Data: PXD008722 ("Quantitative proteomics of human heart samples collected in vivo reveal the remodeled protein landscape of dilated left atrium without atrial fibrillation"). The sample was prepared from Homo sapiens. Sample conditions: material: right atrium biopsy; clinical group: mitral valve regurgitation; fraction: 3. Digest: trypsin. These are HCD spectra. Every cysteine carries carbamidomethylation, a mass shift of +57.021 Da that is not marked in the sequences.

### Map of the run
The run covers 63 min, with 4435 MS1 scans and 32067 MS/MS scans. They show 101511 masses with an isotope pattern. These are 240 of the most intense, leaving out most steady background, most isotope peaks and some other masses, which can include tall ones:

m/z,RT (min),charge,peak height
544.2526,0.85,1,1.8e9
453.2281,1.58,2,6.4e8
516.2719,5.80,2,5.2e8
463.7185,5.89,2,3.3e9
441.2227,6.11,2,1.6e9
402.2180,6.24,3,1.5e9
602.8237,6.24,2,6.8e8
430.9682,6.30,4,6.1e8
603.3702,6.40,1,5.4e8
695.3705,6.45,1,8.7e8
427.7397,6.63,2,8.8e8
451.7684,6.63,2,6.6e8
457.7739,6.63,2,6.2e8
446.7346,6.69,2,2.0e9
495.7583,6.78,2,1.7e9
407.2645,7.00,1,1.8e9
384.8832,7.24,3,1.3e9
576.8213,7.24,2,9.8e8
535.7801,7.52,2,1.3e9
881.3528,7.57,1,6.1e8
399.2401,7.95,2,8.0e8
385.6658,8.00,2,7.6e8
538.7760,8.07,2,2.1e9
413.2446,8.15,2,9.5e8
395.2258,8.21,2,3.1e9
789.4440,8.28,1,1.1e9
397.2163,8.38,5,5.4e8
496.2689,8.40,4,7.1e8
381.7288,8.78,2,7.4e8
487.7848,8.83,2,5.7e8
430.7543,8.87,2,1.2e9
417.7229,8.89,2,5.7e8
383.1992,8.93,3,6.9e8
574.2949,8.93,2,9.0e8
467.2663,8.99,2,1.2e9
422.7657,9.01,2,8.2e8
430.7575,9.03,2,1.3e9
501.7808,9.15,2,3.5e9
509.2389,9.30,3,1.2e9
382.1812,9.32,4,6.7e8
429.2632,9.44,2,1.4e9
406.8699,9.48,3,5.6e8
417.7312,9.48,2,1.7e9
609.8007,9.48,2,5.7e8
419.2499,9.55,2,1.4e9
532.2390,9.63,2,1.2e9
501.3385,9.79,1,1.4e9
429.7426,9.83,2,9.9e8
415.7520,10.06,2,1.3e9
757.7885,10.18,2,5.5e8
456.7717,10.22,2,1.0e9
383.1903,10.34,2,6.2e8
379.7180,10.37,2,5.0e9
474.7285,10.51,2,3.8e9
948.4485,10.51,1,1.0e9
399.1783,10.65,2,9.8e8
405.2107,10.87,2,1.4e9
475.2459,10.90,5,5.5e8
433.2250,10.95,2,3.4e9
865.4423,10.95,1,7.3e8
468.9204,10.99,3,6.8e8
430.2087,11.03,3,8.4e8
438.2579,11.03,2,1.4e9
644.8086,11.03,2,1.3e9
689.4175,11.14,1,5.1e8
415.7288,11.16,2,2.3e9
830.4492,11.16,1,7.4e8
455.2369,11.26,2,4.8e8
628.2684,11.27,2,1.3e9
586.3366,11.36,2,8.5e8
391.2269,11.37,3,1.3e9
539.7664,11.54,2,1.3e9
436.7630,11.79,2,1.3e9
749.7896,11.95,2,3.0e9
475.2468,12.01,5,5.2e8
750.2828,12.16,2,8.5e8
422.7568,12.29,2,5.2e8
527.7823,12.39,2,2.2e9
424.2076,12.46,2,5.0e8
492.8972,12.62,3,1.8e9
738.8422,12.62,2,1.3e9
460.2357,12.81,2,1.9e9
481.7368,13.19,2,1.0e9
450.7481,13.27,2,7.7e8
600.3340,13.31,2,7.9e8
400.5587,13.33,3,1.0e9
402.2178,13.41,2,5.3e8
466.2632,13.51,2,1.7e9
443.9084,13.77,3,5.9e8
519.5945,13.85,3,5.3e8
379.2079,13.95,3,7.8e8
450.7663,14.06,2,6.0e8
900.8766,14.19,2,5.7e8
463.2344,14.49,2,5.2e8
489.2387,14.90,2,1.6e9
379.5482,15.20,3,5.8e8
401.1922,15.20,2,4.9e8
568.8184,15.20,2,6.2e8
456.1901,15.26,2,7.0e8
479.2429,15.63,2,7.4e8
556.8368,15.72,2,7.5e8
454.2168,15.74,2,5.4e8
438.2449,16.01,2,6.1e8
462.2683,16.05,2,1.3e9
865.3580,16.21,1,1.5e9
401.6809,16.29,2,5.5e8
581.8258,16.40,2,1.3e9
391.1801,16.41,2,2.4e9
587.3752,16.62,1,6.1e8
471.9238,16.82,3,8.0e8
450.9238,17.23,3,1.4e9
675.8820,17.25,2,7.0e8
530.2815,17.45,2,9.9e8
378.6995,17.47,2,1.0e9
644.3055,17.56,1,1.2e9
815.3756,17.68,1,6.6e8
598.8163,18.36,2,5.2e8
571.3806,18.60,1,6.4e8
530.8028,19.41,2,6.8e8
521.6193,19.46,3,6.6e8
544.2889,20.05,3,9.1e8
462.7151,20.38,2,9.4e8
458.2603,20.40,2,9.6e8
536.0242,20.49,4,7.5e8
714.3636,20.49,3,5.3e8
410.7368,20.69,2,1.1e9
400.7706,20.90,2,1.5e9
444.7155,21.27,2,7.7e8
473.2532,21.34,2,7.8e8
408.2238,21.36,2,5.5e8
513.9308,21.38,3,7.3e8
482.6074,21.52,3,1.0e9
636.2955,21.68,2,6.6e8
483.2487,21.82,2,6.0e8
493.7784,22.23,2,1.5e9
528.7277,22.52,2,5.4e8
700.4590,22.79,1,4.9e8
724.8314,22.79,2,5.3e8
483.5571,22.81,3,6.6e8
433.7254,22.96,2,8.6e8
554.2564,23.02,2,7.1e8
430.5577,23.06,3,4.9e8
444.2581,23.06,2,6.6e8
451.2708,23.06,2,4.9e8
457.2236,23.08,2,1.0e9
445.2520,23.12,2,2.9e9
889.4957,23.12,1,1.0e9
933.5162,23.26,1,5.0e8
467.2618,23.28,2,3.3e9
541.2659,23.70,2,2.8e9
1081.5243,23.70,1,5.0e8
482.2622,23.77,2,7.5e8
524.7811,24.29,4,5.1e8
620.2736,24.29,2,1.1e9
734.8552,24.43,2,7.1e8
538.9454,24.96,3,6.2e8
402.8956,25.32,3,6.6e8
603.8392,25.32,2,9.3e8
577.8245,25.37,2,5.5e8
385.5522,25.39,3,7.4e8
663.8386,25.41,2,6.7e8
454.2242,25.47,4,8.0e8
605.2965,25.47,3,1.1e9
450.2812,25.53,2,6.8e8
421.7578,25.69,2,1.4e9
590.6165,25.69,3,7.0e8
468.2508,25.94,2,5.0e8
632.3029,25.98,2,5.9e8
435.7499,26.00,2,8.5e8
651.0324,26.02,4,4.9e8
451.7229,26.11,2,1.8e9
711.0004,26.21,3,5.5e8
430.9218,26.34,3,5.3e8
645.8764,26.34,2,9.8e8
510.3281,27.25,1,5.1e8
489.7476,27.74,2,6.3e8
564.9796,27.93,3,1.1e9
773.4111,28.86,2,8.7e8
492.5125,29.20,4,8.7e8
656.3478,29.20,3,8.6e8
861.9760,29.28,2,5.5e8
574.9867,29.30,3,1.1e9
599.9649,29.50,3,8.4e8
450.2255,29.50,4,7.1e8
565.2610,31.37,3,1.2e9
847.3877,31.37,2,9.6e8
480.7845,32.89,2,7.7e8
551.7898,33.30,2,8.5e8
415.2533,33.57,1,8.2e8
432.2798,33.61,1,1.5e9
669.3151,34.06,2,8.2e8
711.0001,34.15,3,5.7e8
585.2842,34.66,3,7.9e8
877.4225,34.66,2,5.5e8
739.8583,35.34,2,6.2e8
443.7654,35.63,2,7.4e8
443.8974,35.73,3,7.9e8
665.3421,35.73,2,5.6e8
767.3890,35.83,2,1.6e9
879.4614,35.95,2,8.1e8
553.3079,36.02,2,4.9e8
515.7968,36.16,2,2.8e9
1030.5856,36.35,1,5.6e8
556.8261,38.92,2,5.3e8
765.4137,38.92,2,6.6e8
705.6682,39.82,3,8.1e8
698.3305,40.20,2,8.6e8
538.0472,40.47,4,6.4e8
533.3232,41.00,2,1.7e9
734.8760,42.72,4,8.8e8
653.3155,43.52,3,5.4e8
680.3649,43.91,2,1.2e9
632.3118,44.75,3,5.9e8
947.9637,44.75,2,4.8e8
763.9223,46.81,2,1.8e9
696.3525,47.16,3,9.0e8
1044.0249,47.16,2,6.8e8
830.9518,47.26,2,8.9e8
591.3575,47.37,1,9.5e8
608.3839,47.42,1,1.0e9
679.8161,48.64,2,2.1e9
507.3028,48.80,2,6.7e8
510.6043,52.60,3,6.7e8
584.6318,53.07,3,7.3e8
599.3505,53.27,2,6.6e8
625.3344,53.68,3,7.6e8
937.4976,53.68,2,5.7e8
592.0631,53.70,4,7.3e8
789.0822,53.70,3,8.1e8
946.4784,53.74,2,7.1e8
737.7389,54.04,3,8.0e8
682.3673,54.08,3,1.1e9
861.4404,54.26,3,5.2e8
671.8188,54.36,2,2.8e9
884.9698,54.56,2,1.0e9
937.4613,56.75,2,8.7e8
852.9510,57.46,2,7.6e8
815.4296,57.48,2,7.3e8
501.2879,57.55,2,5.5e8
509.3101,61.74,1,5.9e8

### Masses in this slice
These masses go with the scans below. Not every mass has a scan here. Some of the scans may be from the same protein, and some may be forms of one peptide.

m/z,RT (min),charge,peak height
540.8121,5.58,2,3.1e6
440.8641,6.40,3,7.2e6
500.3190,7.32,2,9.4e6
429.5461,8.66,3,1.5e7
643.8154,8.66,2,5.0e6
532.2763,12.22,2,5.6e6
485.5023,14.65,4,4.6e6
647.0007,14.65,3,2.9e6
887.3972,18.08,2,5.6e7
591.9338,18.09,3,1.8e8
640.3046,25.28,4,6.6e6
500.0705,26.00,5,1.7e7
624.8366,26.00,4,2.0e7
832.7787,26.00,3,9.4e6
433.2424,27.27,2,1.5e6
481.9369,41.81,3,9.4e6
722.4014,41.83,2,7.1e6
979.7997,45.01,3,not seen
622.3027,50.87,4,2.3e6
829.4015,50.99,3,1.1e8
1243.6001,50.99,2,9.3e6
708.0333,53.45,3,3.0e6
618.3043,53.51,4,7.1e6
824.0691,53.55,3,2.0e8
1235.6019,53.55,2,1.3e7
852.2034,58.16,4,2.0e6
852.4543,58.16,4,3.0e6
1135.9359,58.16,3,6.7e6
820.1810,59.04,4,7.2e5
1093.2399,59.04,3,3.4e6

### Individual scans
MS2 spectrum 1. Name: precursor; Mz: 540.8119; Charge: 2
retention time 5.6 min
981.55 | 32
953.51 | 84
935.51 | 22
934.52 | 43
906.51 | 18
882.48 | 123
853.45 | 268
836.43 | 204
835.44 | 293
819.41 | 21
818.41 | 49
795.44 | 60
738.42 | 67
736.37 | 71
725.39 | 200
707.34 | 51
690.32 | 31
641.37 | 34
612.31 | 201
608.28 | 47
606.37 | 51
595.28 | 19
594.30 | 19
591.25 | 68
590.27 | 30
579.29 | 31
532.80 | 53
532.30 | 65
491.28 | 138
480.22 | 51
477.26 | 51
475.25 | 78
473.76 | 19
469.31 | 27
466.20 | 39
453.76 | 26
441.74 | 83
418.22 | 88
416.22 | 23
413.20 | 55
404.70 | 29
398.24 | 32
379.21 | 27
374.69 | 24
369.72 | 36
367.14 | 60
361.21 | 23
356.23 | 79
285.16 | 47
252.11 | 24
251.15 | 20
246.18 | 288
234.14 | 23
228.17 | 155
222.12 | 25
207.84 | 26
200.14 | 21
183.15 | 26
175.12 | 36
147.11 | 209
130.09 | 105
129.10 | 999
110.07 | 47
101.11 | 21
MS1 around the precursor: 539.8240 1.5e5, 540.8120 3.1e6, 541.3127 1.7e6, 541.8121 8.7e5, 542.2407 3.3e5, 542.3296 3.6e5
Proposed peptides:
- VKQIHNDVK, probability 99%
Protein: Conserved oligomeric Golgi complex subunit 6 (COG6, Q9Y2V7)
Ion assignments: 147.11 y1 | 246.18 y2 | 361.21 y3 | 475.25 y4 | 612.31 y5 | 725.39 y6 | 853.45 y7 | 981.55 y8 | 491.28 y8(2+) | 228.17 b2 | 356.23 b3 | 469.31 b4 | 606.37 b5 | 835.44 b7 | 418.22 b7(2+) | 934.52 b8 | 129.10 y1-H2O | 130.09 y1-NH3 | 594.30 y5-H2O | 595.28 y5-NH3 | 836.43 y7-NH3 | 818.41 b7-NH3 | 906.51 a8 | 532.30 prec-NH3(2+) | 251.15 int. IH | 252.11 int. HN | 367.14 int. HND | 379.21 int. QIH | 466.20 int. HNDV | 480.22 int. IHND | 101.11 Imm-K | 110.07 Imm-H

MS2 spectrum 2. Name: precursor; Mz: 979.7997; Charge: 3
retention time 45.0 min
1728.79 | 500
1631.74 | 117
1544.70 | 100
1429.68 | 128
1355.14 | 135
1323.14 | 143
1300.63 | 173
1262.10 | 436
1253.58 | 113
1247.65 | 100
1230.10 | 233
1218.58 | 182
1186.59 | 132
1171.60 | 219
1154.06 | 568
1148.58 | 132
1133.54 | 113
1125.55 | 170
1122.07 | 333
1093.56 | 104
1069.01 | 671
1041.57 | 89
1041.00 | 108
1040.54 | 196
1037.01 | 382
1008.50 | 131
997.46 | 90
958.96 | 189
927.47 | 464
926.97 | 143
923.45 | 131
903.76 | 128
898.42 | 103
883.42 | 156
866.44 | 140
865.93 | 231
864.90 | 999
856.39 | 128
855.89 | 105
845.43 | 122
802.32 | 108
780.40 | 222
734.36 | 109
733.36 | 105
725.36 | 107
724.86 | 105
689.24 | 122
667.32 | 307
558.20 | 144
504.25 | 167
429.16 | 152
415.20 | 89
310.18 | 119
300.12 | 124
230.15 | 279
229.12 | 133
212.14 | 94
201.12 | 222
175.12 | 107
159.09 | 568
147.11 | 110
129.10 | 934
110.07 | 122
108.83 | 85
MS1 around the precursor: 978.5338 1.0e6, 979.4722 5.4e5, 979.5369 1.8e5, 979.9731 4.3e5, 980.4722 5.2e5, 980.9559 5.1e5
Proposed peptides:
- EVWSEGLGYADVENRVPCKPETVM(ox)R, probability 90%
Protein: Serine beta-lactamase-like protein LACTB, mitochondrial (LACTB, P83111)
Ion assignments: 175.12 y1 | 1133.54 y9 | 865.93 y14(2+) | 923.45 y15(2+) | 958.96 y16(2+) | 1069.01 y18(2+) | 1125.55 y19(2+) | 1154.06 y20(2+) | 1218.58 y21(2+) | 1262.10 y22(2+) | 1355.14 y23(2+) | 903.76 y23(3+) | 229.12 b2 | 415.20 b3 | 504.25 y4-H2O | 926.97 y16-CH4SO(2+) | 1037.01 y18-CH4SO(2+) | 1093.56 y19-CH4SO(2+) | 1122.07 y20-CH4SO(2+) | 1186.59 y21-CH4SO(2+) | 1230.10 y22-CH4SO(2+) | 1253.58 y22-NH3(2+) | 1323.14 y23-CH4SO(2+) | 201.12 a2 | 159.09 Imm-W

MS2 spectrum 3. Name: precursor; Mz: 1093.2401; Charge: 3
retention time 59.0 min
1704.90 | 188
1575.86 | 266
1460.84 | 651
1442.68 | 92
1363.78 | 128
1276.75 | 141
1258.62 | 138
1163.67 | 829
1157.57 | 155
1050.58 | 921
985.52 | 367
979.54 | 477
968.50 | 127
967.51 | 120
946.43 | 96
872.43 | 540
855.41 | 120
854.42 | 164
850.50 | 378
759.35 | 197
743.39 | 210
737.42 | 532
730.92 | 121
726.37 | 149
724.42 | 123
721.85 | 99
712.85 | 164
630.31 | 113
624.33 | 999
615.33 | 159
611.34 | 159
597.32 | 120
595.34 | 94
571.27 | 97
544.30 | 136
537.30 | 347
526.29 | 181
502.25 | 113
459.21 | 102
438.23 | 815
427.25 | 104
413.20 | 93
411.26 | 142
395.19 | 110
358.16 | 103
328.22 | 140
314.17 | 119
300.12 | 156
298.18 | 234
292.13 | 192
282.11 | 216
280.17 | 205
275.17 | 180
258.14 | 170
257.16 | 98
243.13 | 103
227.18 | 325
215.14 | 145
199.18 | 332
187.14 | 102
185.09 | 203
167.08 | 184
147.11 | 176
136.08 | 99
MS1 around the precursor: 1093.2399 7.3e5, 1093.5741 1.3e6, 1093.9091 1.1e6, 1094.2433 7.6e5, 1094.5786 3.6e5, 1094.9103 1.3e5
Proposed peptides:
- IITSEAQELGDTTTLEDPSIIAEILSVYQK, probability 99%
Protein: Acetyl-coenzyme A synthetase 2-like, mitochondrial (ACSS1, Q9NUB1)
Ion assignments: 147.11 y1 | 275.17 y2 | 438.23 y3 | 537.30 y4 | 624.33 y5 | 737.42 y6 | 850.50 y7 | 979.54 y8 | 1050.58 y9 | 1163.67 y10 | 1276.75 y11 | 1363.78 y12 | 1460.84 y13 | 730.92 y13(2+) | 1575.86 y14 | 1704.90 y15 | 227.18 b2 | 328.22 b3 | 544.30 b5 | 615.33 b6 | 743.39 b7 | 872.43 b8 | 985.52 b9 | 1157.57 b11 | 1258.62 b12 | 257.16 y2-H2O | 258.14 y2-NH3 | 526.29 b5-H2O | 597.32 b6-H2O | 726.37 b7-NH3 | 854.42 b8-H2O | 855.41 b8-NH3 | 967.51 b9-H2O | 968.50 b9-NH3 | 199.18 a2 | 167.08 int. PS-H2O | 185.09 int. PS | 187.14 int. IT-CO | 215.14 int. IT | 243.13 int. EL | 280.17 int. PSI-H2O | 282.11 int. DPS-H2O | 292.13 int. YQ | 298.18 int. PSI | 300.12 int. DPS | 314.17 int. IAE | 358.16 int. LED | 411.26 int. PSII | 413.20 int. DPSI | 427.25 int. IIAE | 459.21 int. TLED | 611.34 int. PSIIAE | 136.08 Imm-Y

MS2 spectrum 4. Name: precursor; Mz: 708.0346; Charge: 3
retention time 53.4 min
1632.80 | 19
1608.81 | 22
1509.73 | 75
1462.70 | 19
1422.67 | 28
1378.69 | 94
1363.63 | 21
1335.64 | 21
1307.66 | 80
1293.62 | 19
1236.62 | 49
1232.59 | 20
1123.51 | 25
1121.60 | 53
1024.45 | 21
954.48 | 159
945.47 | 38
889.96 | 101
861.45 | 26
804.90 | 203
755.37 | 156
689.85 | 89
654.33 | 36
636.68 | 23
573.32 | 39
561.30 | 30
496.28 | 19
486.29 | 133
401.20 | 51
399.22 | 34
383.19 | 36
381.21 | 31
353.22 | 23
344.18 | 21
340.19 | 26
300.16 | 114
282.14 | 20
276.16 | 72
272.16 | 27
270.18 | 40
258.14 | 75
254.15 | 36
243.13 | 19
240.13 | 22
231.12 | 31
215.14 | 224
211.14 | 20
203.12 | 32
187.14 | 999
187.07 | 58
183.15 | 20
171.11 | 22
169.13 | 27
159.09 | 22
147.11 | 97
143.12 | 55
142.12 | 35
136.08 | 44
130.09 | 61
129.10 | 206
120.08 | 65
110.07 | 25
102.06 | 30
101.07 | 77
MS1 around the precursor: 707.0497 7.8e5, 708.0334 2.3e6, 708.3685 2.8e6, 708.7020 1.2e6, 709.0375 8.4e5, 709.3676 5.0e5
Proposed peptides:
- TIEGIVMAADSARSFSPLEK, probability 99%
Protein: Sarcalumenin (SRL, Q86TD4)
Ion assignments: 147.11 y1 | 276.16 y2 | 486.29 y4 | 573.32 y5 | 1121.60 y10 | 561.30 y10(2+) | 1236.62 y11 | 1307.66 y12 | 654.33 y12(2+) | 1378.69 y13 | 689.85 y13(2+) | 1509.73 y14 | 755.37 y14(2+) | 1608.81 y15 | 804.90 y15(2+) | 861.45 y16(2+) | 889.96 y17(2+) | 954.48 y18(2+) | 215.14 b2 | 344.18 b3 | 401.20 b4 | 129.10 y1-H2O | 130.09 y1-NH3 | 258.14 y2-H2O | 945.47 y18-H2O(2+) | 383.19 b4-H2O | 496.28 b5-H2O | 187.14 a2 | 143.12 int. GI-CO | 171.11 int. GI | 183.15 int. PL-CO | 187.07 int. EG | 203.12 int. VM-CO | 211.14 int. PL | 231.12 int. VM | 243.13 int. IE | 270.18 int. GIV | 282.14 int. IEG-H2O | 300.16 int. IEG | 340.19 int. PLE | 399.22 int. EGIV | 102.06 Imm-E | 120.08 Imm-F

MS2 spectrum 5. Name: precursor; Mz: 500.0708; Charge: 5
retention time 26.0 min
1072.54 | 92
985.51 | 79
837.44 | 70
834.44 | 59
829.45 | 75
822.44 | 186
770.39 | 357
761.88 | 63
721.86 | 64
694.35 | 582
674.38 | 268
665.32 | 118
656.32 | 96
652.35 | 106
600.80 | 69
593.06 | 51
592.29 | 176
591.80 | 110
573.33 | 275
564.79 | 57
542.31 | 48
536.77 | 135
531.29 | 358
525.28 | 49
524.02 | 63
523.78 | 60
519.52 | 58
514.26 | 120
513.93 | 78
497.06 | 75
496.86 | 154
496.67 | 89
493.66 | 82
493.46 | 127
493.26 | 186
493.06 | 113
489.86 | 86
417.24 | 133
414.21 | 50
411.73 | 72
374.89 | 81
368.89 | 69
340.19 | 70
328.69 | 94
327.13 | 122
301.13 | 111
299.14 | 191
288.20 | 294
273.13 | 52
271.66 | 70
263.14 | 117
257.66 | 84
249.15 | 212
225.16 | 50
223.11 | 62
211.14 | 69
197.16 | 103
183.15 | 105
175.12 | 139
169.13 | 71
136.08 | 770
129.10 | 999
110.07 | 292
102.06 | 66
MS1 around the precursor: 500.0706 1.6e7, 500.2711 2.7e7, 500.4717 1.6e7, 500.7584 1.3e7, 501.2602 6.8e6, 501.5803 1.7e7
Proposed peptides:
- KIYHSSIKPLEQSYKYNELR, probability 99%
Protein: Sarcalumenin (SRL, Q86TD4)
Ion assignments: 175.12 y1 | 288.20 y2 | 417.24 y3 | 531.29 y4 | 694.35 y5 | 822.44 y6 | 411.73 y6(2+) | 985.51 y7 | 493.26 y7(2+) | 1072.54 y8 | 536.77 y8(2+) | 600.80 y9(2+) | 665.32 y10(2+) | 721.86 y11(2+) | 770.39 y12(2+) | 513.93 y12(3+) | 834.44 y13(2+) | 652.35 y16(3+) | 542.31 b4 | 271.66 b4(2+) | 829.45 b7 | 514.26 y4-NH3 | 591.80 y9-H2O(2+) | 592.29 y9-NH3(2+) | 656.32 y10-H2O(2+) | 761.88 y12-NH3(2+) | 225.16 b2-NH3 | 525.28 b4-NH3 | 263.14 b4-NH3(2+) | 496.67 prec-NH3(5+) | 183.15 int. PL-CO | 211.14 int. PL | 273.13 int. YH-CO | 301.13 int. YH | 340.19 int. PLE | 414.21 int. IYH | 102.06 Imm-E | 110.07 Imm-H | 136.08 Imm-Y | 496.86 prec-NH3(5+) 13C | 497.06 prec-NH3(5+) 13C2

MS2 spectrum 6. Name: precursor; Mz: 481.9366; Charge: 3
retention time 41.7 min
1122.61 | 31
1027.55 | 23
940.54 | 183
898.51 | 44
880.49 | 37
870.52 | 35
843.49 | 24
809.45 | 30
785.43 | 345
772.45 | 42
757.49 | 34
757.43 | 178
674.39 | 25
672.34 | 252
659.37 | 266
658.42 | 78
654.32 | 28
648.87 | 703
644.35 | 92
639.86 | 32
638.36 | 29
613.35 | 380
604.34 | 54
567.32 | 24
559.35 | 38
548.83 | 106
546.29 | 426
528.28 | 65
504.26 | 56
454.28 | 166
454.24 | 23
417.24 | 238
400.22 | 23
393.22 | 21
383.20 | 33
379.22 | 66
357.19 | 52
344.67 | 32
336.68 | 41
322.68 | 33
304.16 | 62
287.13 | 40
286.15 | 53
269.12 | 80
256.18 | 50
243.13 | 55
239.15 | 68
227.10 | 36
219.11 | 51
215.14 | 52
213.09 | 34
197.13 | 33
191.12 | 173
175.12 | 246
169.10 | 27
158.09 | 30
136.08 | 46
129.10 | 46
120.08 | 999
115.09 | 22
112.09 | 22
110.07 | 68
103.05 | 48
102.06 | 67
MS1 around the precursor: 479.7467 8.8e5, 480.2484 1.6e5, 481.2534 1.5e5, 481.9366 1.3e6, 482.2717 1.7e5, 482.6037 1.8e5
Proposed peptides:
- FAERPALLELER, probability 99%
Protein: Protein phosphatase 1 regulatory subunit 12C (PPP1R12C, Q9BZL4)
Ion assignments: 175.12 y1 | 304.16 y2 | 417.24 y3 | 546.29 y4 | 659.37 y5 | 772.45 y6 | 843.49 y7 | 940.54 y8 | 548.83 y9(2+) | 613.35 y10(2+) | 648.87 y11(2+) | 219.11 b2 | 504.26 b4 | 672.34 b6 | 336.68 b6(2+) | 785.43 b7 | 393.22 b7(2+) | 898.51 b8 | 1027.55 b9 | 158.09 y1-NH3 | 286.15 y2-H2O | 287.13 y2-NH3 | 400.22 y3-NH3 | 528.28 y4-H2O | 604.34 y10-H2O(2+) | 639.86 y11-H2O(2+) | 191.12 a2 | 644.35 a6 | 757.43 a7 | 870.52 a8 | 169.10 int. PA | 215.14 int. LE-CO | 243.13 int. LE | 357.19 int. AER | 383.20 int. ERP | 454.24 int. AERP | 102.06 Imm-E | 112.09 Imm-R-NH3 | 120.08 Imm-F

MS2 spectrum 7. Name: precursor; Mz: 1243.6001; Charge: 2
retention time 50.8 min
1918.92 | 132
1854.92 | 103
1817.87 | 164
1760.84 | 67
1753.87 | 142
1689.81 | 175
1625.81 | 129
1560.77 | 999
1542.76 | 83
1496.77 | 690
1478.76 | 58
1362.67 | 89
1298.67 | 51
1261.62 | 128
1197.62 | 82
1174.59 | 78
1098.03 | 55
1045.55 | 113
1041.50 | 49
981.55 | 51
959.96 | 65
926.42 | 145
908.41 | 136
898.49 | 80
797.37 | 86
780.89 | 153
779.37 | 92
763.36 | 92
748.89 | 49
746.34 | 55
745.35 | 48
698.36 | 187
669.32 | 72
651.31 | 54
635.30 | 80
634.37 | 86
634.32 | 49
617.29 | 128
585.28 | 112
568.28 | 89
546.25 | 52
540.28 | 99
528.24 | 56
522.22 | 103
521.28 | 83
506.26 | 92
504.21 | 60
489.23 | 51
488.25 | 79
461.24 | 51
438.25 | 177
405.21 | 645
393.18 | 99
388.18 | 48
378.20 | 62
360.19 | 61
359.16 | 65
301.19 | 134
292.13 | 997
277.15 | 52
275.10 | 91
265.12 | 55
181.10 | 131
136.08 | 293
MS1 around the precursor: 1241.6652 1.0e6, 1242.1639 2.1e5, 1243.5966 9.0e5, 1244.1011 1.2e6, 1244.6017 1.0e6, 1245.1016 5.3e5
Proposed peptides:
- YQLYTGAEPTTSEFTVLM(ox)HGPK, probability 99%
Protein: Sarcalumenin (SRL, Q86TD4)
Ion assignments: 301.19 y3 | 438.25 y4 | 585.28 y5 | 698.36 y6 | 1045.55 y9 | 1174.59 y10 | 1261.62 y11 | 1362.67 y12 | 1560.77 y14 | 780.89 y14(2+) | 1689.81 y15 | 1760.84 y16 | 1817.87 y17 | 1918.92 y18 | 959.96 y18(2+) | 1041.50 y19(2+) | 1098.03 y20(2+) | 292.13 b2 | 405.21 b3 | 568.28 b4 | 669.32 b5 | 926.42 b8 | 521.28 y5-CH4SO | 634.37 y6-CH4SO | 981.55 y9-CH4SO | 1197.62 y11-CH4SO | 1298.67 y12-CH4SO | 1496.77 y14-CH4SO | 1542.76 y14-H2O | 748.89 y14-CH4SO(2+) | 1625.81 y15-CH4SO | 1753.87 y17-CH4SO | 1854.92 y18-CH4SO | 275.10 b2-NH3 | 388.18 b3-NH3 | 651.31 b5-H2O | 779.37 b7-H2O | 908.41 b8-H2O | 540.28 a4 | 265.12 int. YT | 277.15 int. LY | 359.16 int. TGAE | 360.19 int. VLM(ox) | 378.20 int. LYT | 393.18 int. YTGA | 506.26 int. QLYT | 136.08 Imm-Y

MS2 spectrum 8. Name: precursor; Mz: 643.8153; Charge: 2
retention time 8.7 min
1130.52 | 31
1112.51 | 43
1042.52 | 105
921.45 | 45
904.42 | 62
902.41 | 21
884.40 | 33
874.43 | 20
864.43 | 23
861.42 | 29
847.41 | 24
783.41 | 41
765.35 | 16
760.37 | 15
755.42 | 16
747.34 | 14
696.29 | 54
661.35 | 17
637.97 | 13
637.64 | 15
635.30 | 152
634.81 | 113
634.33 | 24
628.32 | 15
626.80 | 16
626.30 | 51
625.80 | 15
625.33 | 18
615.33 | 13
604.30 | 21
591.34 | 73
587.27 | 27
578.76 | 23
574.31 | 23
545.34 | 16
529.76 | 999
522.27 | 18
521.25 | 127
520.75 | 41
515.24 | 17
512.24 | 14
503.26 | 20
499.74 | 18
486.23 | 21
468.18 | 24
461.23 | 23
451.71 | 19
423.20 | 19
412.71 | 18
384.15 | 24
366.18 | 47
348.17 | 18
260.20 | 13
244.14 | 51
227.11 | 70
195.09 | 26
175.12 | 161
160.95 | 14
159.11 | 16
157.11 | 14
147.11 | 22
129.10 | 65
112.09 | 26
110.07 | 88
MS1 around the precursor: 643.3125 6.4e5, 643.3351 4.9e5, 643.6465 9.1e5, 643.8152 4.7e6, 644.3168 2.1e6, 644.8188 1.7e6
Proposed peptides:
- LDHGSGEPYRR, probability 99%
Protein: TSC22 domain family protein 2 (TSC22D2, O75157)
Ion assignments: 175.12 y1 | 591.34 y4 | 864.43 y7 | 921.45 y8 | 461.23 y8(2+) | 529.76 y9(2+) | 587.27 y10(2+) | 366.18 b3 | 423.20 b4 | 696.29 b7 | 1112.51 b10 | 157.11 y1-H2O | 574.31 y4-NH3 | 760.37 y6-NH3 | 847.41 y7-NH3 | 904.42 y8-NH3 | 520.75 y9-H2O(2+) | 521.25 y9-NH3(2+) | 578.76 y10-NH3(2+) | 348.17 b3-H2O | 634.81 prec-H2O(2+) | 635.30 prec-NH3(2+) | 195.09 int. HG | 110.07 Imm-H | 112.09 Imm-R-NH3
Likely interfering peptide: SRPAGGSAVPSSGR (2+), giving 244.14 b2 | 503.26 y5 | 783.41 b9 | 874.43 y10 | 1042.52 y12

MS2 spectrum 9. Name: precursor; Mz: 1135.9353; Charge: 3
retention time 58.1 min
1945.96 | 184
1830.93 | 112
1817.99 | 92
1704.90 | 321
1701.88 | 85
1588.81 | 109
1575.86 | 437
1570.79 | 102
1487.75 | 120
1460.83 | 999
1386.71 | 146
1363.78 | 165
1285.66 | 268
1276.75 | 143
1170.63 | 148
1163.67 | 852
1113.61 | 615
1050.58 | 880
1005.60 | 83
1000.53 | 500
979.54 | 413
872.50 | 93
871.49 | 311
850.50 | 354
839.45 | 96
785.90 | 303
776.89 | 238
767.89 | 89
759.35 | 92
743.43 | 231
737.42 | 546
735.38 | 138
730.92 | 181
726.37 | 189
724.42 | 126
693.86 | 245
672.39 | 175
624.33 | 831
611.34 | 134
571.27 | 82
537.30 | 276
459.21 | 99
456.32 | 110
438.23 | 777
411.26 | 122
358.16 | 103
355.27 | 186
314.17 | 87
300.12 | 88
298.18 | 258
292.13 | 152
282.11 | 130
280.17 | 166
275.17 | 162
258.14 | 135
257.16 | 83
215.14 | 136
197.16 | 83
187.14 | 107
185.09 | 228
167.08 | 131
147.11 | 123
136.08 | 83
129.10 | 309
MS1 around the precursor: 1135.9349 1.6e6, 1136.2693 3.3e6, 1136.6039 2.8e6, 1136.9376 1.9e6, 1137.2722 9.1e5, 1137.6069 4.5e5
Compared with scan 3, this peptide measures about 128.09 Da heavier. Recurring here: that scan's y9, y10, y11, y12, y13, y13(2+), y14 and y15. Shifted by that mass: that scan's b2 to 355.27 (b3 here), b3 to 456.32 (b4 here), b5 to 672.39 (b6 here), b6 to 743.43 (b7 here), b7 to 871.49 (b8 here).
Proposed peptides:
- KIITSEAQELGDTTTLEDPSIIAEILSVYQK, probability 99%
Protein: Acetyl-coenzyme A synthetase 2-like, mitochondrial (ACSS1, Q9NUB1)
Ion assignments: 147.11 y1 | 275.17 y2 | 438.23 y3 | 537.30 y4 | 624.33 y5 | 737.42 y6 | 850.50 y7 | 979.54 y8 | 1050.58 y9 | 1163.67 y10 | 1276.75 y11 | 1363.78 y12 | 1460.83 y13 | 730.92 y13(2+) | 1575.86 y14 | 1704.90 y15 | 1817.99 y16 | 355.27 b3 | 456.32 b4 | 672.39 b6 | 743.43 b7 | 871.49 b8 | 1000.53 b9 | 1113.61 b10 | 1170.63 b11 | 1285.66 b12 | 1386.71 b13 | 693.86 b13(2+) | 1487.75 b14 | 1588.81 b15 | 1701.88 b16 | 1830.93 b17 | 1945.96 b18 | 129.10 y1-H2O | 257.16 y2-H2O | 258.14 y2-NH3 | 735.38 b14-H2O(2+) | 1570.79 b15-H2O | 785.90 b15-H2O(2+) | 167.08 int. PS-H2O | 185.09 int. PS | 187.14 int. IT-CO | 215.14 int. IT | 280.17 int. PSI-H2O | 282.11 int. DPS-H2O | 292.13 int. YQ | 298.18 int. PSI | 300.12 int. DPS | 314.17 int. IAE | 358.16 int. LED | 411.26 int. PSII | 459.21 int. TLED | 611.34 int. PSIIAE | 136.08 Imm-Y

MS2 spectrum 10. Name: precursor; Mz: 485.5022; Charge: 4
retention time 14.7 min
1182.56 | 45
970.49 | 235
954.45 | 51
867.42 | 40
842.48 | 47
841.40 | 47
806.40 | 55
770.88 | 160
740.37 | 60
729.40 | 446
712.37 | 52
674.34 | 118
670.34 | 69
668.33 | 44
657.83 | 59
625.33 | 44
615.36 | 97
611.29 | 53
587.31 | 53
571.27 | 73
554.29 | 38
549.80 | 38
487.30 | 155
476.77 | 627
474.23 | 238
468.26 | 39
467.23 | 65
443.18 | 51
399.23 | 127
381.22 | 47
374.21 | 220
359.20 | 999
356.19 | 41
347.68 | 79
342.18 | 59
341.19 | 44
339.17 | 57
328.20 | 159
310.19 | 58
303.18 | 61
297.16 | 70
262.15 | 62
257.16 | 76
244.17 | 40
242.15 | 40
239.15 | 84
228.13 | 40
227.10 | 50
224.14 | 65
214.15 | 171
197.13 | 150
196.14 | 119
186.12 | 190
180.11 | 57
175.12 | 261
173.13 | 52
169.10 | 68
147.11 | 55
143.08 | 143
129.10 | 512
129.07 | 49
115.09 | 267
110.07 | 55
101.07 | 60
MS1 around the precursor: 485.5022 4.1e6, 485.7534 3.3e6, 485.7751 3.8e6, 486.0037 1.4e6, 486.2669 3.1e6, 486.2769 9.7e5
Proposed peptides:
- AAGKAPESEKPAQSLDPSR, probability 99%
Protein: Protein phosphatase 1 regulatory subunit 12C (PPP1R12C, Q9BZL4)
Ion assignments: 175.12 y1 | 262.15 y2 | 359.20 y3 | 180.11 y3(2+) | 474.23 y4 | 587.31 y5 | 674.34 y6 | 970.49 y9 | 549.80 y10(2+) | 657.83 y12(2+) | 770.88 y14(2+) | 806.40 y15(2+) | 143.08 b2 | 328.20 b4 | 399.23 b5 | 625.33 b7 | 712.37 b8 | 841.40 b9 | 356.19 b11(3+) | 341.19 y3-H2O | 342.18 y3-NH3 | 310.19 b4-H2O | 381.22 b5-H2O | 668.33 b14-NH3(2+) | 115.09 a2 | 129.07 int. AG | 169.10 int. AP | 186.12 int. GK | 227.10 int. PE | 257.16 int. AGK | 297.16 int. PAQ | 443.18 int. PESE | 571.27 int. PESEK | 101.07 Imm-Q

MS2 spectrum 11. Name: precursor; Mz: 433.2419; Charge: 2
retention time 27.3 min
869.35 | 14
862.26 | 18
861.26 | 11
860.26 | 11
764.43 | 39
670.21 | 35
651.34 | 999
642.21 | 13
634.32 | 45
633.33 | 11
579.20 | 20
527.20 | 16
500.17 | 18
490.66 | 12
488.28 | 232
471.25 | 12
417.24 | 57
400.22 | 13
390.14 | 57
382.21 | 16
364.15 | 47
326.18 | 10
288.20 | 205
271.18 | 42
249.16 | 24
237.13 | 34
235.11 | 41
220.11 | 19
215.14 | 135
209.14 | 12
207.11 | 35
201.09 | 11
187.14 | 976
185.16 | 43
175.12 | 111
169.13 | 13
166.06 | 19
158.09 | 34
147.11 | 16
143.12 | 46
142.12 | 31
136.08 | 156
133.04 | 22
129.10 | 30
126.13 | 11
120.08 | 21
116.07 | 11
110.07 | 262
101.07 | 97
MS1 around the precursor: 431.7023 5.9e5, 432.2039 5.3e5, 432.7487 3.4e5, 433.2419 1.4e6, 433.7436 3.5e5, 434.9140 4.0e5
Proposed peptides:
- TLYAELR, probability 99%
Protein: Protein phosphatase 1 regulatory subunit 12C (PPP1R12C, Q9BZL4)
Ion assignments: 175.12 y1 | 288.20 y2 | 417.24 y3 | 488.28 y4 | 651.34 y5 | 326.18 y5(2+) | 764.43 y6 | 215.14 b2 | 158.09 y1-NH3 | 271.18 y2-NH3 | 400.22 y3-NH3 | 471.25 y4-NH3 | 633.33 y5-H2O | 634.32 y5-NH3 | 187.14 a2 | 201.09 int. AE | 207.11 int. YA-CO | 235.11 int. YA | 364.15 int. YAE | 136.08 Imm-Y

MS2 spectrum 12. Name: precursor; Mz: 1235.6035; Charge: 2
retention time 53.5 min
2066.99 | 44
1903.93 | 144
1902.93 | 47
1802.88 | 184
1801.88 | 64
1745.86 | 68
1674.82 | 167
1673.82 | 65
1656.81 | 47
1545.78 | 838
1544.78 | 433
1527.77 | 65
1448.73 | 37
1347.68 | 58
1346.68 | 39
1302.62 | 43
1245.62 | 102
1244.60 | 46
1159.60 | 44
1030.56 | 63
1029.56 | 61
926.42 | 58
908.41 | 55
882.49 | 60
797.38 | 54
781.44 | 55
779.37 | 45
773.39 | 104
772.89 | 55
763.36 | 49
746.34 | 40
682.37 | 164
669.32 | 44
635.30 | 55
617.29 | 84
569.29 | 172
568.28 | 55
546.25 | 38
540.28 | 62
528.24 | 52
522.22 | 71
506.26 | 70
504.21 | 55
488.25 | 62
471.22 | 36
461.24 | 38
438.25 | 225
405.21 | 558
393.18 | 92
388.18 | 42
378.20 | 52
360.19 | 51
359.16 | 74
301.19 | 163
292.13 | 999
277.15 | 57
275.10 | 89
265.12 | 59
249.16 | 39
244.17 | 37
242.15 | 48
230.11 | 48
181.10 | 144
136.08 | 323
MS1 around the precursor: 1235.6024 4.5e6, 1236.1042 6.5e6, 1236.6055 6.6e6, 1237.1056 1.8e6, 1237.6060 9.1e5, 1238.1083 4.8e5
Compared with scan 7, this peptide measures about 15.99 Da lighter. Shared peaks include that scan's b2, b3, b4, b5, b8, y3 and y4. Shifted by that mass: that scan's y5 to 569.29, y6 to 682.37, y9 to 1029.56, y12 to 1346.68, y14 to 1544.78.
Proposed peptides:
- YQLYTGAEPTTSEFTVLMHGPK, probability 99%
Protein: Sarcalumenin (SRL, Q86TD4)
Ion assignments: 244.17 y2 | 301.19 y3 | 438.25 y4 | 569.29 y5 | 682.37 y6 | 781.44 y7 | 882.49 y8 | 1029.56 y9 | 1346.68 y12 | 1544.78 y14 | 772.89 y14(2+) | 1673.82 y15 | 1801.88 y17 | 1902.93 y18 | 292.13 b2 | 405.21 b3 | 568.28 b4 | 669.32 b5 | 797.38 b7 | 926.42 b8 | 275.10 b2-NH3 | 388.18 b3-NH3 | 779.37 b7-H2O | 908.41 b8-H2O | 540.28 a4 | 230.11 int. TGA | 242.15 int. QL | 249.16 int. LY-CO | 265.12 int. YT | 277.15 int. LY | 359.16 int. TGAE | 360.19 int. LYT-H2O | 378.20 int. LYT | 393.18 int. YTGA | 506.26 int. QLYT | 136.08 Imm-Y | 1030.56 y9 13C | 1347.68 y12 13C

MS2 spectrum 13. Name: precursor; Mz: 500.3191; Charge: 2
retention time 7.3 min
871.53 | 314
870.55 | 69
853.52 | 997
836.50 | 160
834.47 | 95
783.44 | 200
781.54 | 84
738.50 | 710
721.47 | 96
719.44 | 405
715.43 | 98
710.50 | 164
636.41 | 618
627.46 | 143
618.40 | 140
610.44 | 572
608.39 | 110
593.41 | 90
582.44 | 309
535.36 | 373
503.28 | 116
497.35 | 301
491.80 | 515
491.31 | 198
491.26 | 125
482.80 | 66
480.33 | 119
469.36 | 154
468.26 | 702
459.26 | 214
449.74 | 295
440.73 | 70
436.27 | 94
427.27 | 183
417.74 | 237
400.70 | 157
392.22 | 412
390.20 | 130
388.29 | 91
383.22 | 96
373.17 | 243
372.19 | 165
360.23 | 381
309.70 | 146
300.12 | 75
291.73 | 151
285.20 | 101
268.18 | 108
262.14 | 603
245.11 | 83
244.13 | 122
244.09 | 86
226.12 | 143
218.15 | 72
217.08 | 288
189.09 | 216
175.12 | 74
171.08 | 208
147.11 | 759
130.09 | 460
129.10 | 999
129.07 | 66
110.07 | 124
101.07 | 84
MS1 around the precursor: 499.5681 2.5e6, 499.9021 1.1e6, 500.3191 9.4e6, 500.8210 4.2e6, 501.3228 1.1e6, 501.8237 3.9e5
Proposed peptides:
- KRLVIQDK, probability 99%
Protein: Large ribosomal subunit protein uL18 (RPL5, P46777)
Ion assignments: 147.11 y1 | 262.14 y2 | 390.20 y3 | 503.28 y4 | 715.43 y6 | 871.53 y7 | 436.27 y7(2+) | 285.20 b2 | 497.35 b4 | 610.44 b5 | 738.50 b6 | 853.52 b7 | 427.27 b7(2+) | 129.10 y1-H2O | 130.09 y1-NH3 | 244.13 y2-H2O | 245.11 y2-NH3 | 372.19 y3-H2O | 373.17 y3-NH3 | 268.18 b2-NH3 | 480.33 b4-NH3 | 593.41 b5-NH3 | 721.47 b6-NH3 | 836.50 b7-NH3 | 469.36 a4 | 582.44 a5 | 710.50 a6 | 491.31 prec-H2O(2+) | 491.80 prec-NH3(2+) | 244.09 int. QD | 101.07 Imm-Q

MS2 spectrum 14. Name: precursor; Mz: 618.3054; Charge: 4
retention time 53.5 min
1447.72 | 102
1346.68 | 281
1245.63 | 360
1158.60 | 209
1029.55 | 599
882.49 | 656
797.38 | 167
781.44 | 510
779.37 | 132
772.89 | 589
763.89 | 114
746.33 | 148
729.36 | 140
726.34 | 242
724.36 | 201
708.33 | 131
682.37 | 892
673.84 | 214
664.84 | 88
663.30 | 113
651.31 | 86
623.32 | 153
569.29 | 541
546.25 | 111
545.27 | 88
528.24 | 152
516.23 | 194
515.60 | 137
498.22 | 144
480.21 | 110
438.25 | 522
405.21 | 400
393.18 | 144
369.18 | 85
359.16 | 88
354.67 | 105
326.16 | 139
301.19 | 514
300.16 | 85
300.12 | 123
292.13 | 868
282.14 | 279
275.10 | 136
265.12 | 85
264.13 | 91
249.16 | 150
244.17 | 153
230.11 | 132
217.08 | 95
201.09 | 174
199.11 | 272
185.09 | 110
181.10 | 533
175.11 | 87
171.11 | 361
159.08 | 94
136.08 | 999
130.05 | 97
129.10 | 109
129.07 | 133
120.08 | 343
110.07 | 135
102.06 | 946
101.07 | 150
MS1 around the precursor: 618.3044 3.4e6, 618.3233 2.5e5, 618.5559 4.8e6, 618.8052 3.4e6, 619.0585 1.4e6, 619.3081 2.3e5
The same neutral mass as scan 12, at another charge and at about the same time. The peaks in common include scan 12's y4, y5, y6, y7, y8, y9, y12 and y14(2+).
Proposed peptides:
- YQLYTGAEPTTSEFTVLMHGPK, probability 99%
Protein: Sarcalumenin (SRL, Q86TD4)
Ion assignments: 244.17 y2 | 301.19 y3 | 438.25 y4 | 569.29 y5 | 682.37 y6 | 781.44 y7 | 882.49 y8 | 1029.55 y9 | 1158.60 y10 | 1245.63 y11 | 623.32 y11(2+) | 1346.68 y12 | 673.84 y12(2+) | 1447.72 y13 | 724.36 y13(2+) | 772.89 y14(2+) | 515.60 y14(3+) | 292.13 b2 | 405.21 b3 | 726.34 b6 | 797.38 b7 | 129.10 y1-H2O | 664.84 y12-H2O(2+) | 763.89 y14-H2O(2+) | 275.10 b2-NH3 | 651.31 b5-H2O | 708.33 b6-H2O | 779.37 b7-H2O | 264.13 a2 | 129.07 int. GA | 159.08 int. TG | 171.11 int. PT-CO | 181.10 int. PT-H2O | 199.11 int. PT | 201.09 int. AE | 217.08 int. SE | 230.11 int. TGA | 265.12 int. YT | 282.14 int. PTT-H2O | 300.16 int. PTT | 359.16 int. TGAE | 393.18 int. YTGA | 516.23 int. PTTSE | 663.30 int. PTTSEF | 101.07 Imm-Q | 102.06 Imm-E | 110.07 Imm-H | 120.08 Imm-F | 136.08 Imm-Y

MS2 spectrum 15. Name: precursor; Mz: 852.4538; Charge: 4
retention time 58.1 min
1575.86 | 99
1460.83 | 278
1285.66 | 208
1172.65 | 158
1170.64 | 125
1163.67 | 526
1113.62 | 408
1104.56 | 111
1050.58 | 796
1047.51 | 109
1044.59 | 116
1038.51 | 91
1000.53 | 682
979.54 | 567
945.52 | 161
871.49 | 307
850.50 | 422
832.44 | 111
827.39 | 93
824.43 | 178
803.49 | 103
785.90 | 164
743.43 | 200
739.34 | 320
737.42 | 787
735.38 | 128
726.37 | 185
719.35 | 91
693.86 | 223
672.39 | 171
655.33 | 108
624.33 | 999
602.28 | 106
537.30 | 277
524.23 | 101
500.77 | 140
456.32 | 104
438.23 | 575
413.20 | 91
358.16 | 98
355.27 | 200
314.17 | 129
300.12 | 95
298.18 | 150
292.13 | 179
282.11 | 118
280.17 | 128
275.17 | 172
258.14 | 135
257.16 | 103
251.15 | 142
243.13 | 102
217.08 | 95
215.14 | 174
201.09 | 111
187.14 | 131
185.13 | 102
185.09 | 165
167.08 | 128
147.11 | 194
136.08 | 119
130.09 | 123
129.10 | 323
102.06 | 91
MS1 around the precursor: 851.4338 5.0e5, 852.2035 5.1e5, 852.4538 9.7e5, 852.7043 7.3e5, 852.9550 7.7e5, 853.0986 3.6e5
Proposed peptides:
- KIITSEAQELGDTTTLEDPSIIAEILSVYQK as its M+1 isotope, probability 99%
Protein: Acetyl-coenzyme A synthetase 2-like, mitochondrial (ACSS1, Q9NUB1)
Ion assignments: 147.11 y1 | 275.17 y2 | 438.23 y3 | 537.30 y4 | 624.33 y5 | 737.42 y6 | 850.50 y7 | 979.54 y8 | 1050.58 y9 | 1163.67 y10 | 1460.83 y13 | 1575.86 y14 | 355.27 b3 | 456.32 b4 | 672.39 b6 | 743.43 b7 | 871.49 b8 | 1000.53 b9 | 500.77 b9(2+) | 1113.62 b10 | 1170.64 b11 | 1285.66 b12 | 693.86 b13(2+) | 129.10 y1-H2O | 130.09 y1-NH3 | 257.16 y2-H2O | 258.14 y2-NH3 | 735.38 b14-H2O(2+) | 785.90 b15-H2O(2+) | 167.08 int. PS-H2O | 185.09 int. PS | 185.13 int. IA | 187.14 int. IT-CO | 201.09 int. EA | 215.14 int. IT | 217.08 int. SE | 243.13 int. EL | 280.17 int. PSI-H2O | 282.11 int. DPS-H2O | 292.13 int. YQ | 298.18 int. PSI | 300.12 int. DPS | 314.17 int. IAE | 358.16 int. LED | 413.20 int. DPSI | 102.06 Imm-E | 136.08 Imm-Y

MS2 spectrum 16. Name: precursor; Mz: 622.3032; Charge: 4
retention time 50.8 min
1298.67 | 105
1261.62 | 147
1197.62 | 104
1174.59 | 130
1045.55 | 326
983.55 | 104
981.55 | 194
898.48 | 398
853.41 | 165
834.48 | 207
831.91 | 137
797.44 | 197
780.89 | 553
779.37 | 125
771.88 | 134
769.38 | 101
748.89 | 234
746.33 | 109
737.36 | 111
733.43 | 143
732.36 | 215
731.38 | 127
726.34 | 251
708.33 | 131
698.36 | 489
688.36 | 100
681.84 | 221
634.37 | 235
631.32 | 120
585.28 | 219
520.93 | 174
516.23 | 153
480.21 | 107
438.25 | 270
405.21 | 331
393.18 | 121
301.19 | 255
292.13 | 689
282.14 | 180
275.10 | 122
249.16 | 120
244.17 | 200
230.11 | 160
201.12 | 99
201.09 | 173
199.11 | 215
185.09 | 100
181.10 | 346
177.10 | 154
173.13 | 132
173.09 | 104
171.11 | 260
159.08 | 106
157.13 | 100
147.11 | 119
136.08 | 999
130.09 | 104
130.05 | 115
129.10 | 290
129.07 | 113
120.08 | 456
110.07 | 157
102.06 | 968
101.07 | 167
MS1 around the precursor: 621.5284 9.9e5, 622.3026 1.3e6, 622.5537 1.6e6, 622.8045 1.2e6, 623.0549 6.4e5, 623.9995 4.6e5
The same neutral mass as scan 7, in a different charge state and at about the same time. Shared peaks include scan 7's y3, y4, y5, y6, y9, y10, y11 and y14(2+).
Proposed peptides:
- YQLYTGAEPTTSEFTVLM(ox)HGPK, probability 99%
Protein: Sarcalumenin (SRL, Q86TD4)
Ion assignments: 147.11 y1 | 244.17 y2 | 301.19 y3 | 438.25 y4 | 585.28 y5 | 698.36 y6 | 898.48 y8 | 1045.55 y9 | 1174.59 y10 | 1261.62 y11 | 631.32 y11(2+) | 681.84 y12(2+) | 732.36 y13(2+) | 780.89 y14(2+) | 520.93 y14(3+) | 292.13 b2 | 405.21 b3 | 726.34 b6 | 129.10 y1-H2O | 130.09 y1-NH3 | 634.37 y6-CH4SO | 733.43 y7-CH4SO | 834.48 y8-CH4SO | 981.55 y9-CH4SO | 1197.62 y11-CH4SO | 1298.67 y12-CH4SO | 748.89 y14-CH4SO(2+) | 771.88 y14-H2O(2+) | 275.10 b2-NH3 | 708.33 b6-H2O | 779.37 b7-H2O | 129.07 int. GA | 159.08 int. TG | 171.11 int. PT-CO | 173.09 int. AE-CO | 173.13 int. TV-CO | 181.10 int. PT-H2O | 199.11 int. PT | 201.09 int. AE | 201.12 int. TV | 230.11 int. TGA | 393.18 int. YTGA | 516.23 int. PTTSE | 101.07 Imm-Q | 102.06 Imm-E | 110.07 Imm-H | 120.08 Imm-F | 136.08 Imm-Y

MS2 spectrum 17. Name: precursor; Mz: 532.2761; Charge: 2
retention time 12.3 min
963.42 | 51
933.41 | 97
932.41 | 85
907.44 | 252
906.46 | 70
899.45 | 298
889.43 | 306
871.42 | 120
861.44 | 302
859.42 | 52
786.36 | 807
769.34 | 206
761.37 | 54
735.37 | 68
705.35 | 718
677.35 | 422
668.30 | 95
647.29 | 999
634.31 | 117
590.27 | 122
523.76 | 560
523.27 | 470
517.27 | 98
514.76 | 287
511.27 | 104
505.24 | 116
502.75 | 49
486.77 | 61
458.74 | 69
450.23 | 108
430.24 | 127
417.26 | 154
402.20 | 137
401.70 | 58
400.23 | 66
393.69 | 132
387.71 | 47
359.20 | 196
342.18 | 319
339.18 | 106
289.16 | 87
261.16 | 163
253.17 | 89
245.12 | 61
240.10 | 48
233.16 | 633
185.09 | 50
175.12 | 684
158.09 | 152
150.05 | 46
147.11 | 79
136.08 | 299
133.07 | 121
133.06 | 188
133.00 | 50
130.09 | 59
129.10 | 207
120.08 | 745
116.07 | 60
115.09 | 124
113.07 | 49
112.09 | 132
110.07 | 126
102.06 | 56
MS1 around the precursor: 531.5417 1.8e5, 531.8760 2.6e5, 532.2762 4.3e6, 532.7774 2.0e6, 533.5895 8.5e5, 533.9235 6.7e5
Proposed peptides:
- FLRGCAPSR, probability 99%
Protein: Thioredoxin reductase 2, mitochondrial (TXNRD2, Q9NNW7)
Ion assignments: 175.12 y1 | 359.20 y3 | 430.24 y4 | 590.27 y5 | 647.29 y6 | 402.20 y7(2+) | 458.74 y8(2+) | 261.16 b2 | 417.26 b3 | 634.31 b5 | 705.35 b6 | 401.70 b7(2+) | 889.43 b8 | 158.09 y1-NH3 | 245.12 y2-NH3 | 342.18 y3-NH3 | 786.36 y7-NH3 | 393.69 y7-NH3(2+) | 899.45 y8-NH3 | 450.23 y8-NH3(2+) | 400.23 b3-NH3 | 871.42 b8-H2O | 233.16 a2 | 677.35 a6 | 861.44 a8 | 523.27 prec-H2O(2+) | 523.76 prec-NH3(2+) | 185.09 int. PS | 112.09 Imm-R-NH3 | 120.08 Imm-F

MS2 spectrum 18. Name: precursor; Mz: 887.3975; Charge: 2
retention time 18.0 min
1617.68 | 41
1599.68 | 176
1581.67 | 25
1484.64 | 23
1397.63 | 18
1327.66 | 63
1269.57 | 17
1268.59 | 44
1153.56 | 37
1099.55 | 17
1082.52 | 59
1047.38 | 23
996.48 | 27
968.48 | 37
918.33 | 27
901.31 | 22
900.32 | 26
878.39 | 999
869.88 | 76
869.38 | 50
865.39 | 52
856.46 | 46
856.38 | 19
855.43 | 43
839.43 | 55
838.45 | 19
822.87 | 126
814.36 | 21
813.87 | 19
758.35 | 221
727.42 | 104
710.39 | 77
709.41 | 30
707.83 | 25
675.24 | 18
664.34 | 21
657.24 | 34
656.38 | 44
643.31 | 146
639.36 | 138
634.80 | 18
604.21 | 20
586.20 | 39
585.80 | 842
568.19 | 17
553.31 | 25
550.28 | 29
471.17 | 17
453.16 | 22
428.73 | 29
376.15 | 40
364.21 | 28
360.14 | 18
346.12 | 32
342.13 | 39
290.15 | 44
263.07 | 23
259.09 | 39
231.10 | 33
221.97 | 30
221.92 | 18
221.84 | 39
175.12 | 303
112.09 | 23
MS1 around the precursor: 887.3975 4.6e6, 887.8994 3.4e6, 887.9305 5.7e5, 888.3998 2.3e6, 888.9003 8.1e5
Proposed peptides:
- EETEDANEEAPLRDR, probability 99%
Protein: Sarcalumenin (SRL, Q86TD4)
Ion assignments: 175.12 y1 | 290.15 y2 | 656.38 y5 | 727.42 y6 | 856.46 y7 | 428.73 y7(2+) | 1099.55 y9 | 550.28 y9(2+) | 585.80 y10(2+) | 643.31 y11(2+) | 707.83 y12(2+) | 758.35 y13(2+) | 822.87 y14(2+) | 259.09 b2 | 360.14 b3 | 604.21 b5 | 675.24 b6 | 918.33 b8 | 1047.38 b9 | 1484.64 b13 | 1599.68 b14 | 639.36 y5-NH3 | 709.41 y6-H2O | 710.39 y6-NH3 | 838.45 y7-H2O | 839.43 y7-NH3 | 968.48 y8-NH3 | 1082.52 y9-NH3 | 1153.56 y10-NH3 | 1268.59 y11-NH3 | 634.80 y11-NH3(2+) | 1397.63 y12-NH3 | 813.87 y14-H2O(2+) | 814.36 y14-NH3(2+) | 342.13 b3-H2O | 471.17 b4-H2O | 586.20 b5-H2O | 657.24 b6-H2O | 900.32 b8-H2O | 901.31 b8-NH3 | 1581.67 b14-H2O | 231.10 a2 | 878.39 prec-H2O(2+) | 346.12 int. TED | 112.09 Imm-R-NH3

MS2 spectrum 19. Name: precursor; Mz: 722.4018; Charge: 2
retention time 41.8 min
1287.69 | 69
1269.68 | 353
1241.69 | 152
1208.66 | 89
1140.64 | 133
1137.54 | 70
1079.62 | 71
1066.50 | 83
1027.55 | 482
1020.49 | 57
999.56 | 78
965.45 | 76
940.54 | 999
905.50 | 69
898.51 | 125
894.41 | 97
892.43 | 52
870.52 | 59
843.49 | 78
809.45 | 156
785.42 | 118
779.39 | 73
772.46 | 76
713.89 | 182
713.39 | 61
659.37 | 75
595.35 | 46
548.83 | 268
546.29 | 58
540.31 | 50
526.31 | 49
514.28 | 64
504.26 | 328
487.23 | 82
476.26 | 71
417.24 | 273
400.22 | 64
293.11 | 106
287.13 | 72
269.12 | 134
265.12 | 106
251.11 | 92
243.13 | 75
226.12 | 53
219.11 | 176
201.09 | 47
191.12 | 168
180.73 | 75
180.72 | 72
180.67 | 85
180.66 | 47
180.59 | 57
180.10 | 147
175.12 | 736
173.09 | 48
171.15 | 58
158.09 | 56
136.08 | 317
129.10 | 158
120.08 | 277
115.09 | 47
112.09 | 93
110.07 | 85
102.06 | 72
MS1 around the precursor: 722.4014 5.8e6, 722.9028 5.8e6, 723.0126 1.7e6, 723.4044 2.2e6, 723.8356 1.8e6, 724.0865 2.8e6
Same neutral mass as scan 6, in a different charge state and at about the same time. The peaks in common include that scan's y1, y3, y4, y5, y6, y7, y8 and y9(2+).
Proposed peptides:
- FAERPALLELER, probability 99%
Protein: Protein phosphatase 1 regulatory subunit 12C (PPP1R12C, Q9BZL4)
Ion assignments: 175.12 y1 | 417.24 y3 | 546.29 y4 | 659.37 y5 | 772.46 y6 | 843.49 y7 | 940.54 y8 | 548.83 y9(2+) | 219.11 b2 | 504.26 b4 | 785.42 b7 | 898.51 b8 | 1027.55 b9 | 514.28 b9(2+) | 1140.64 b10 | 1269.68 b11 | 158.09 y1-NH3 | 287.13 y2-NH3 | 400.22 y3-NH3 | 1079.62 y9-NH3 | 540.31 y9-NH3(2+) | 1208.66 y10-NH3 | 487.23 b4-NH3 | 191.12 a2 | 476.26 a4 | 870.52 a8 | 999.56 a9 | 1241.69 a11 | 713.39 prec-H2O(2+) | 713.89 prec-NH3(2+) | 173.09 int. AE-CO | 201.09 int. AE | 243.13 int. LE | 102.06 Imm-E | 112.09 Imm-R-NH3 | 120.08 Imm-F
Likely interfering peptide: LM(ox)ATLFSSYATADTGDSGKSK (3+), giving 779.39 y8 | 894.41 y9 | 965.45 y10 | 1066.50 y11 | 1137.54 y12

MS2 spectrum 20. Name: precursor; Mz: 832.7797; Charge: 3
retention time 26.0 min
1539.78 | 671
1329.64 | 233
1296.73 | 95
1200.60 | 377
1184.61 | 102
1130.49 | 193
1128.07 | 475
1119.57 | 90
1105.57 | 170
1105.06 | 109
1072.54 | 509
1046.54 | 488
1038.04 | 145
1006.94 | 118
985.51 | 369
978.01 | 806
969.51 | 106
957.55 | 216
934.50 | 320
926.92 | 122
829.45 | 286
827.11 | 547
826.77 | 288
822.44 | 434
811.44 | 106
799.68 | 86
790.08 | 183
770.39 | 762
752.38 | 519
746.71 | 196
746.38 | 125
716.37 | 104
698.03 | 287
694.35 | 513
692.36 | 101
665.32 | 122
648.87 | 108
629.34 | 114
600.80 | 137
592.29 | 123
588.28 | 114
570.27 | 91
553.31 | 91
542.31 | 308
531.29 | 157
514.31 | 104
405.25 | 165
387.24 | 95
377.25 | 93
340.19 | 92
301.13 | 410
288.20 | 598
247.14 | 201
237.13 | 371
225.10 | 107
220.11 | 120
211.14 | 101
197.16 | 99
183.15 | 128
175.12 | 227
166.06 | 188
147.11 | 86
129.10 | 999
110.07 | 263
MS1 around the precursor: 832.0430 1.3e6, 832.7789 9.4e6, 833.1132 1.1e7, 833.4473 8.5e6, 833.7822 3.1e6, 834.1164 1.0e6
The same neutral mass as scan 5, in a different charge state and at about the same time. The peaks in common include that scan's y4, y5, y6, y7, y8, y9(2+), y10(2+) and y12(2+).
Proposed peptides:
- KIYHSSIKPLEQSYKYNELR, probability 99%
Protein: Sarcalumenin (SRL, Q86TD4)
Ion assignments: 175.12 y1 | 288.20 y2 | 531.29 y4 | 694.35 y5 | 822.44 y6 | 985.51 y7 | 1072.54 y8 | 1200.60 y9 | 600.80 y9(2+) | 1329.64 y10 | 665.32 y10(2+) | 1539.78 y12 | 770.39 y12(2+) | 934.50 y15(2+) | 978.01 y16(2+) | 1046.54 y17(2+) | 698.03 y17(3+) | 1128.07 y18(2+) | 752.38 y18(3+) | 1184.61 y19(2+) | 790.08 y19(3+) | 405.25 b3 | 542.31 b4 | 629.34 b5 | 716.37 b6 | 829.45 b7 | 957.55 b8 | 1296.73 b11 | 648.87 b11(2+) | 1105.06 b18(2+) | 592.29 y9-NH3(2+) | 969.51 y16-NH3(2+) | 1038.04 y17-NH3(2+) | 1119.57 y18-NH3(2+) | 387.24 b3-H2O | 811.44 b7-H2O | 377.25 a3 | 514.31 a4 | 826.77 prec-H2O(3+) | 827.11 prec-NH3(3+) | 183.15 int. PL-CO | 211.14 int. PL | 225.10 int. HS | 301.13 int. YH | 340.19 int. PLE | 110.07 Imm-H | 1105.57 b18(2+) 13C

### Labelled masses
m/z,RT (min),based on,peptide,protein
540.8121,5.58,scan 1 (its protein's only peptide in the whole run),VKQIHNDVK,COG6 (rests on one peptide)
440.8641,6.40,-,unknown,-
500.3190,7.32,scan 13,KRLVIQDK,RPL5
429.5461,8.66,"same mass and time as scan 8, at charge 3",LDHGSGEPYRR,TSC22D2
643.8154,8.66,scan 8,LDHGSGEPYRR,TSC22D2
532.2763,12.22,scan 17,FLRGCAPSR,TXNRD2
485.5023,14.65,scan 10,AAGKAPESEKPAQSLDPSR,PPP1R12C
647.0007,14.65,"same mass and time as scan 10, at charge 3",AAGKAPESEKPAQSLDPSR,PPP1R12C
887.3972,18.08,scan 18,EETEDANEEAPLRDR,SRL
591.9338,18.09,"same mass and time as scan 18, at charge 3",EETEDANEEAPLRDR,SRL
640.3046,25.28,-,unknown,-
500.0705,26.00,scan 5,KIYHSSIKPLEQSYKYNELR,SRL
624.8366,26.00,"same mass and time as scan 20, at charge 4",KIYHSSIKPLEQSYKYNELR,SRL
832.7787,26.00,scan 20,KIYHSSIKPLEQSYKYNELR,SRL
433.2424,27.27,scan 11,TLYAELR,PPP1R12C
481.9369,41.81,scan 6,FAERPALLELER,PPP1R12C
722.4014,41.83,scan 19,FAERPALLELER,PPP1R12C
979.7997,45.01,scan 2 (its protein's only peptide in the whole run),EVWSEGLGYADVENRVPCKPETVM(ox)R,LACTB (rests on one peptide)
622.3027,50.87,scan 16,YQLYTGAEPTTSEFTVLM(ox)HGPK,SRL
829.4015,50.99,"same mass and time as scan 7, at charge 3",YQLYTGAEPTTSEFTVLM(ox)HGPK,SRL
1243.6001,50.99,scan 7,YQLYTGAEPTTSEFTVLM(ox)HGPK,SRL
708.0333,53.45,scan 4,TIEGIVMAADSARSFSPLEK,SRL
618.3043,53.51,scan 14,YQLYTGAEPTTSEFTVLMHGPK,SRL
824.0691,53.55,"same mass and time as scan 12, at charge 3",YQLYTGAEPTTSEFTVLMHGPK,SRL
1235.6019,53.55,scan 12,YQLYTGAEPTTSEFTVLMHGPK,SRL
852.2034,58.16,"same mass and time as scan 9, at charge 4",KIITSEAQELGDTTTLEDPSIIAEILSVYQK,ACSS1
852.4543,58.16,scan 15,KIITSEAQELGDTTTLEDPSIIAEILSVYQK as its M+1 isotope,ACSS1
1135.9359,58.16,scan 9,KIITSEAQELGDTTTLEDPSIIAEILSVYQK,ACSS1
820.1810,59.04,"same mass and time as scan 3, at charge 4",IITSEAQELGDTTTLEDPSIIAEILSVYQK,ACSS1
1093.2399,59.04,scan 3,IITSEAQELGDTTTLEDPSIIAEILSVYQK,ACSS1

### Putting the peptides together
- Scans 3, 9 and 15: 2 peptides of Acetyl-coenzyme A synthetase 2-like, mitochondrial (ACSS1, Q9NUB1). These scans cover residues 650-680 of its 689 residues.
- Scans 4, 5, 7, 12, 14, 16, 18 and 20: 4 peptides of Sarcalumenin (SRL, Q86TD4). These scans cover residues 21-35, 62-81, 121-142 and 145-164 of its 473 residues.
- Scans 6, 10, 11 and 19: 3 peptides of Protein phosphatase 1 regulatory subunit 12C (PPP1R12C, Q9BZL4). These scans cover residues 574-592, 685-691 and 725-736 of its 782 residues.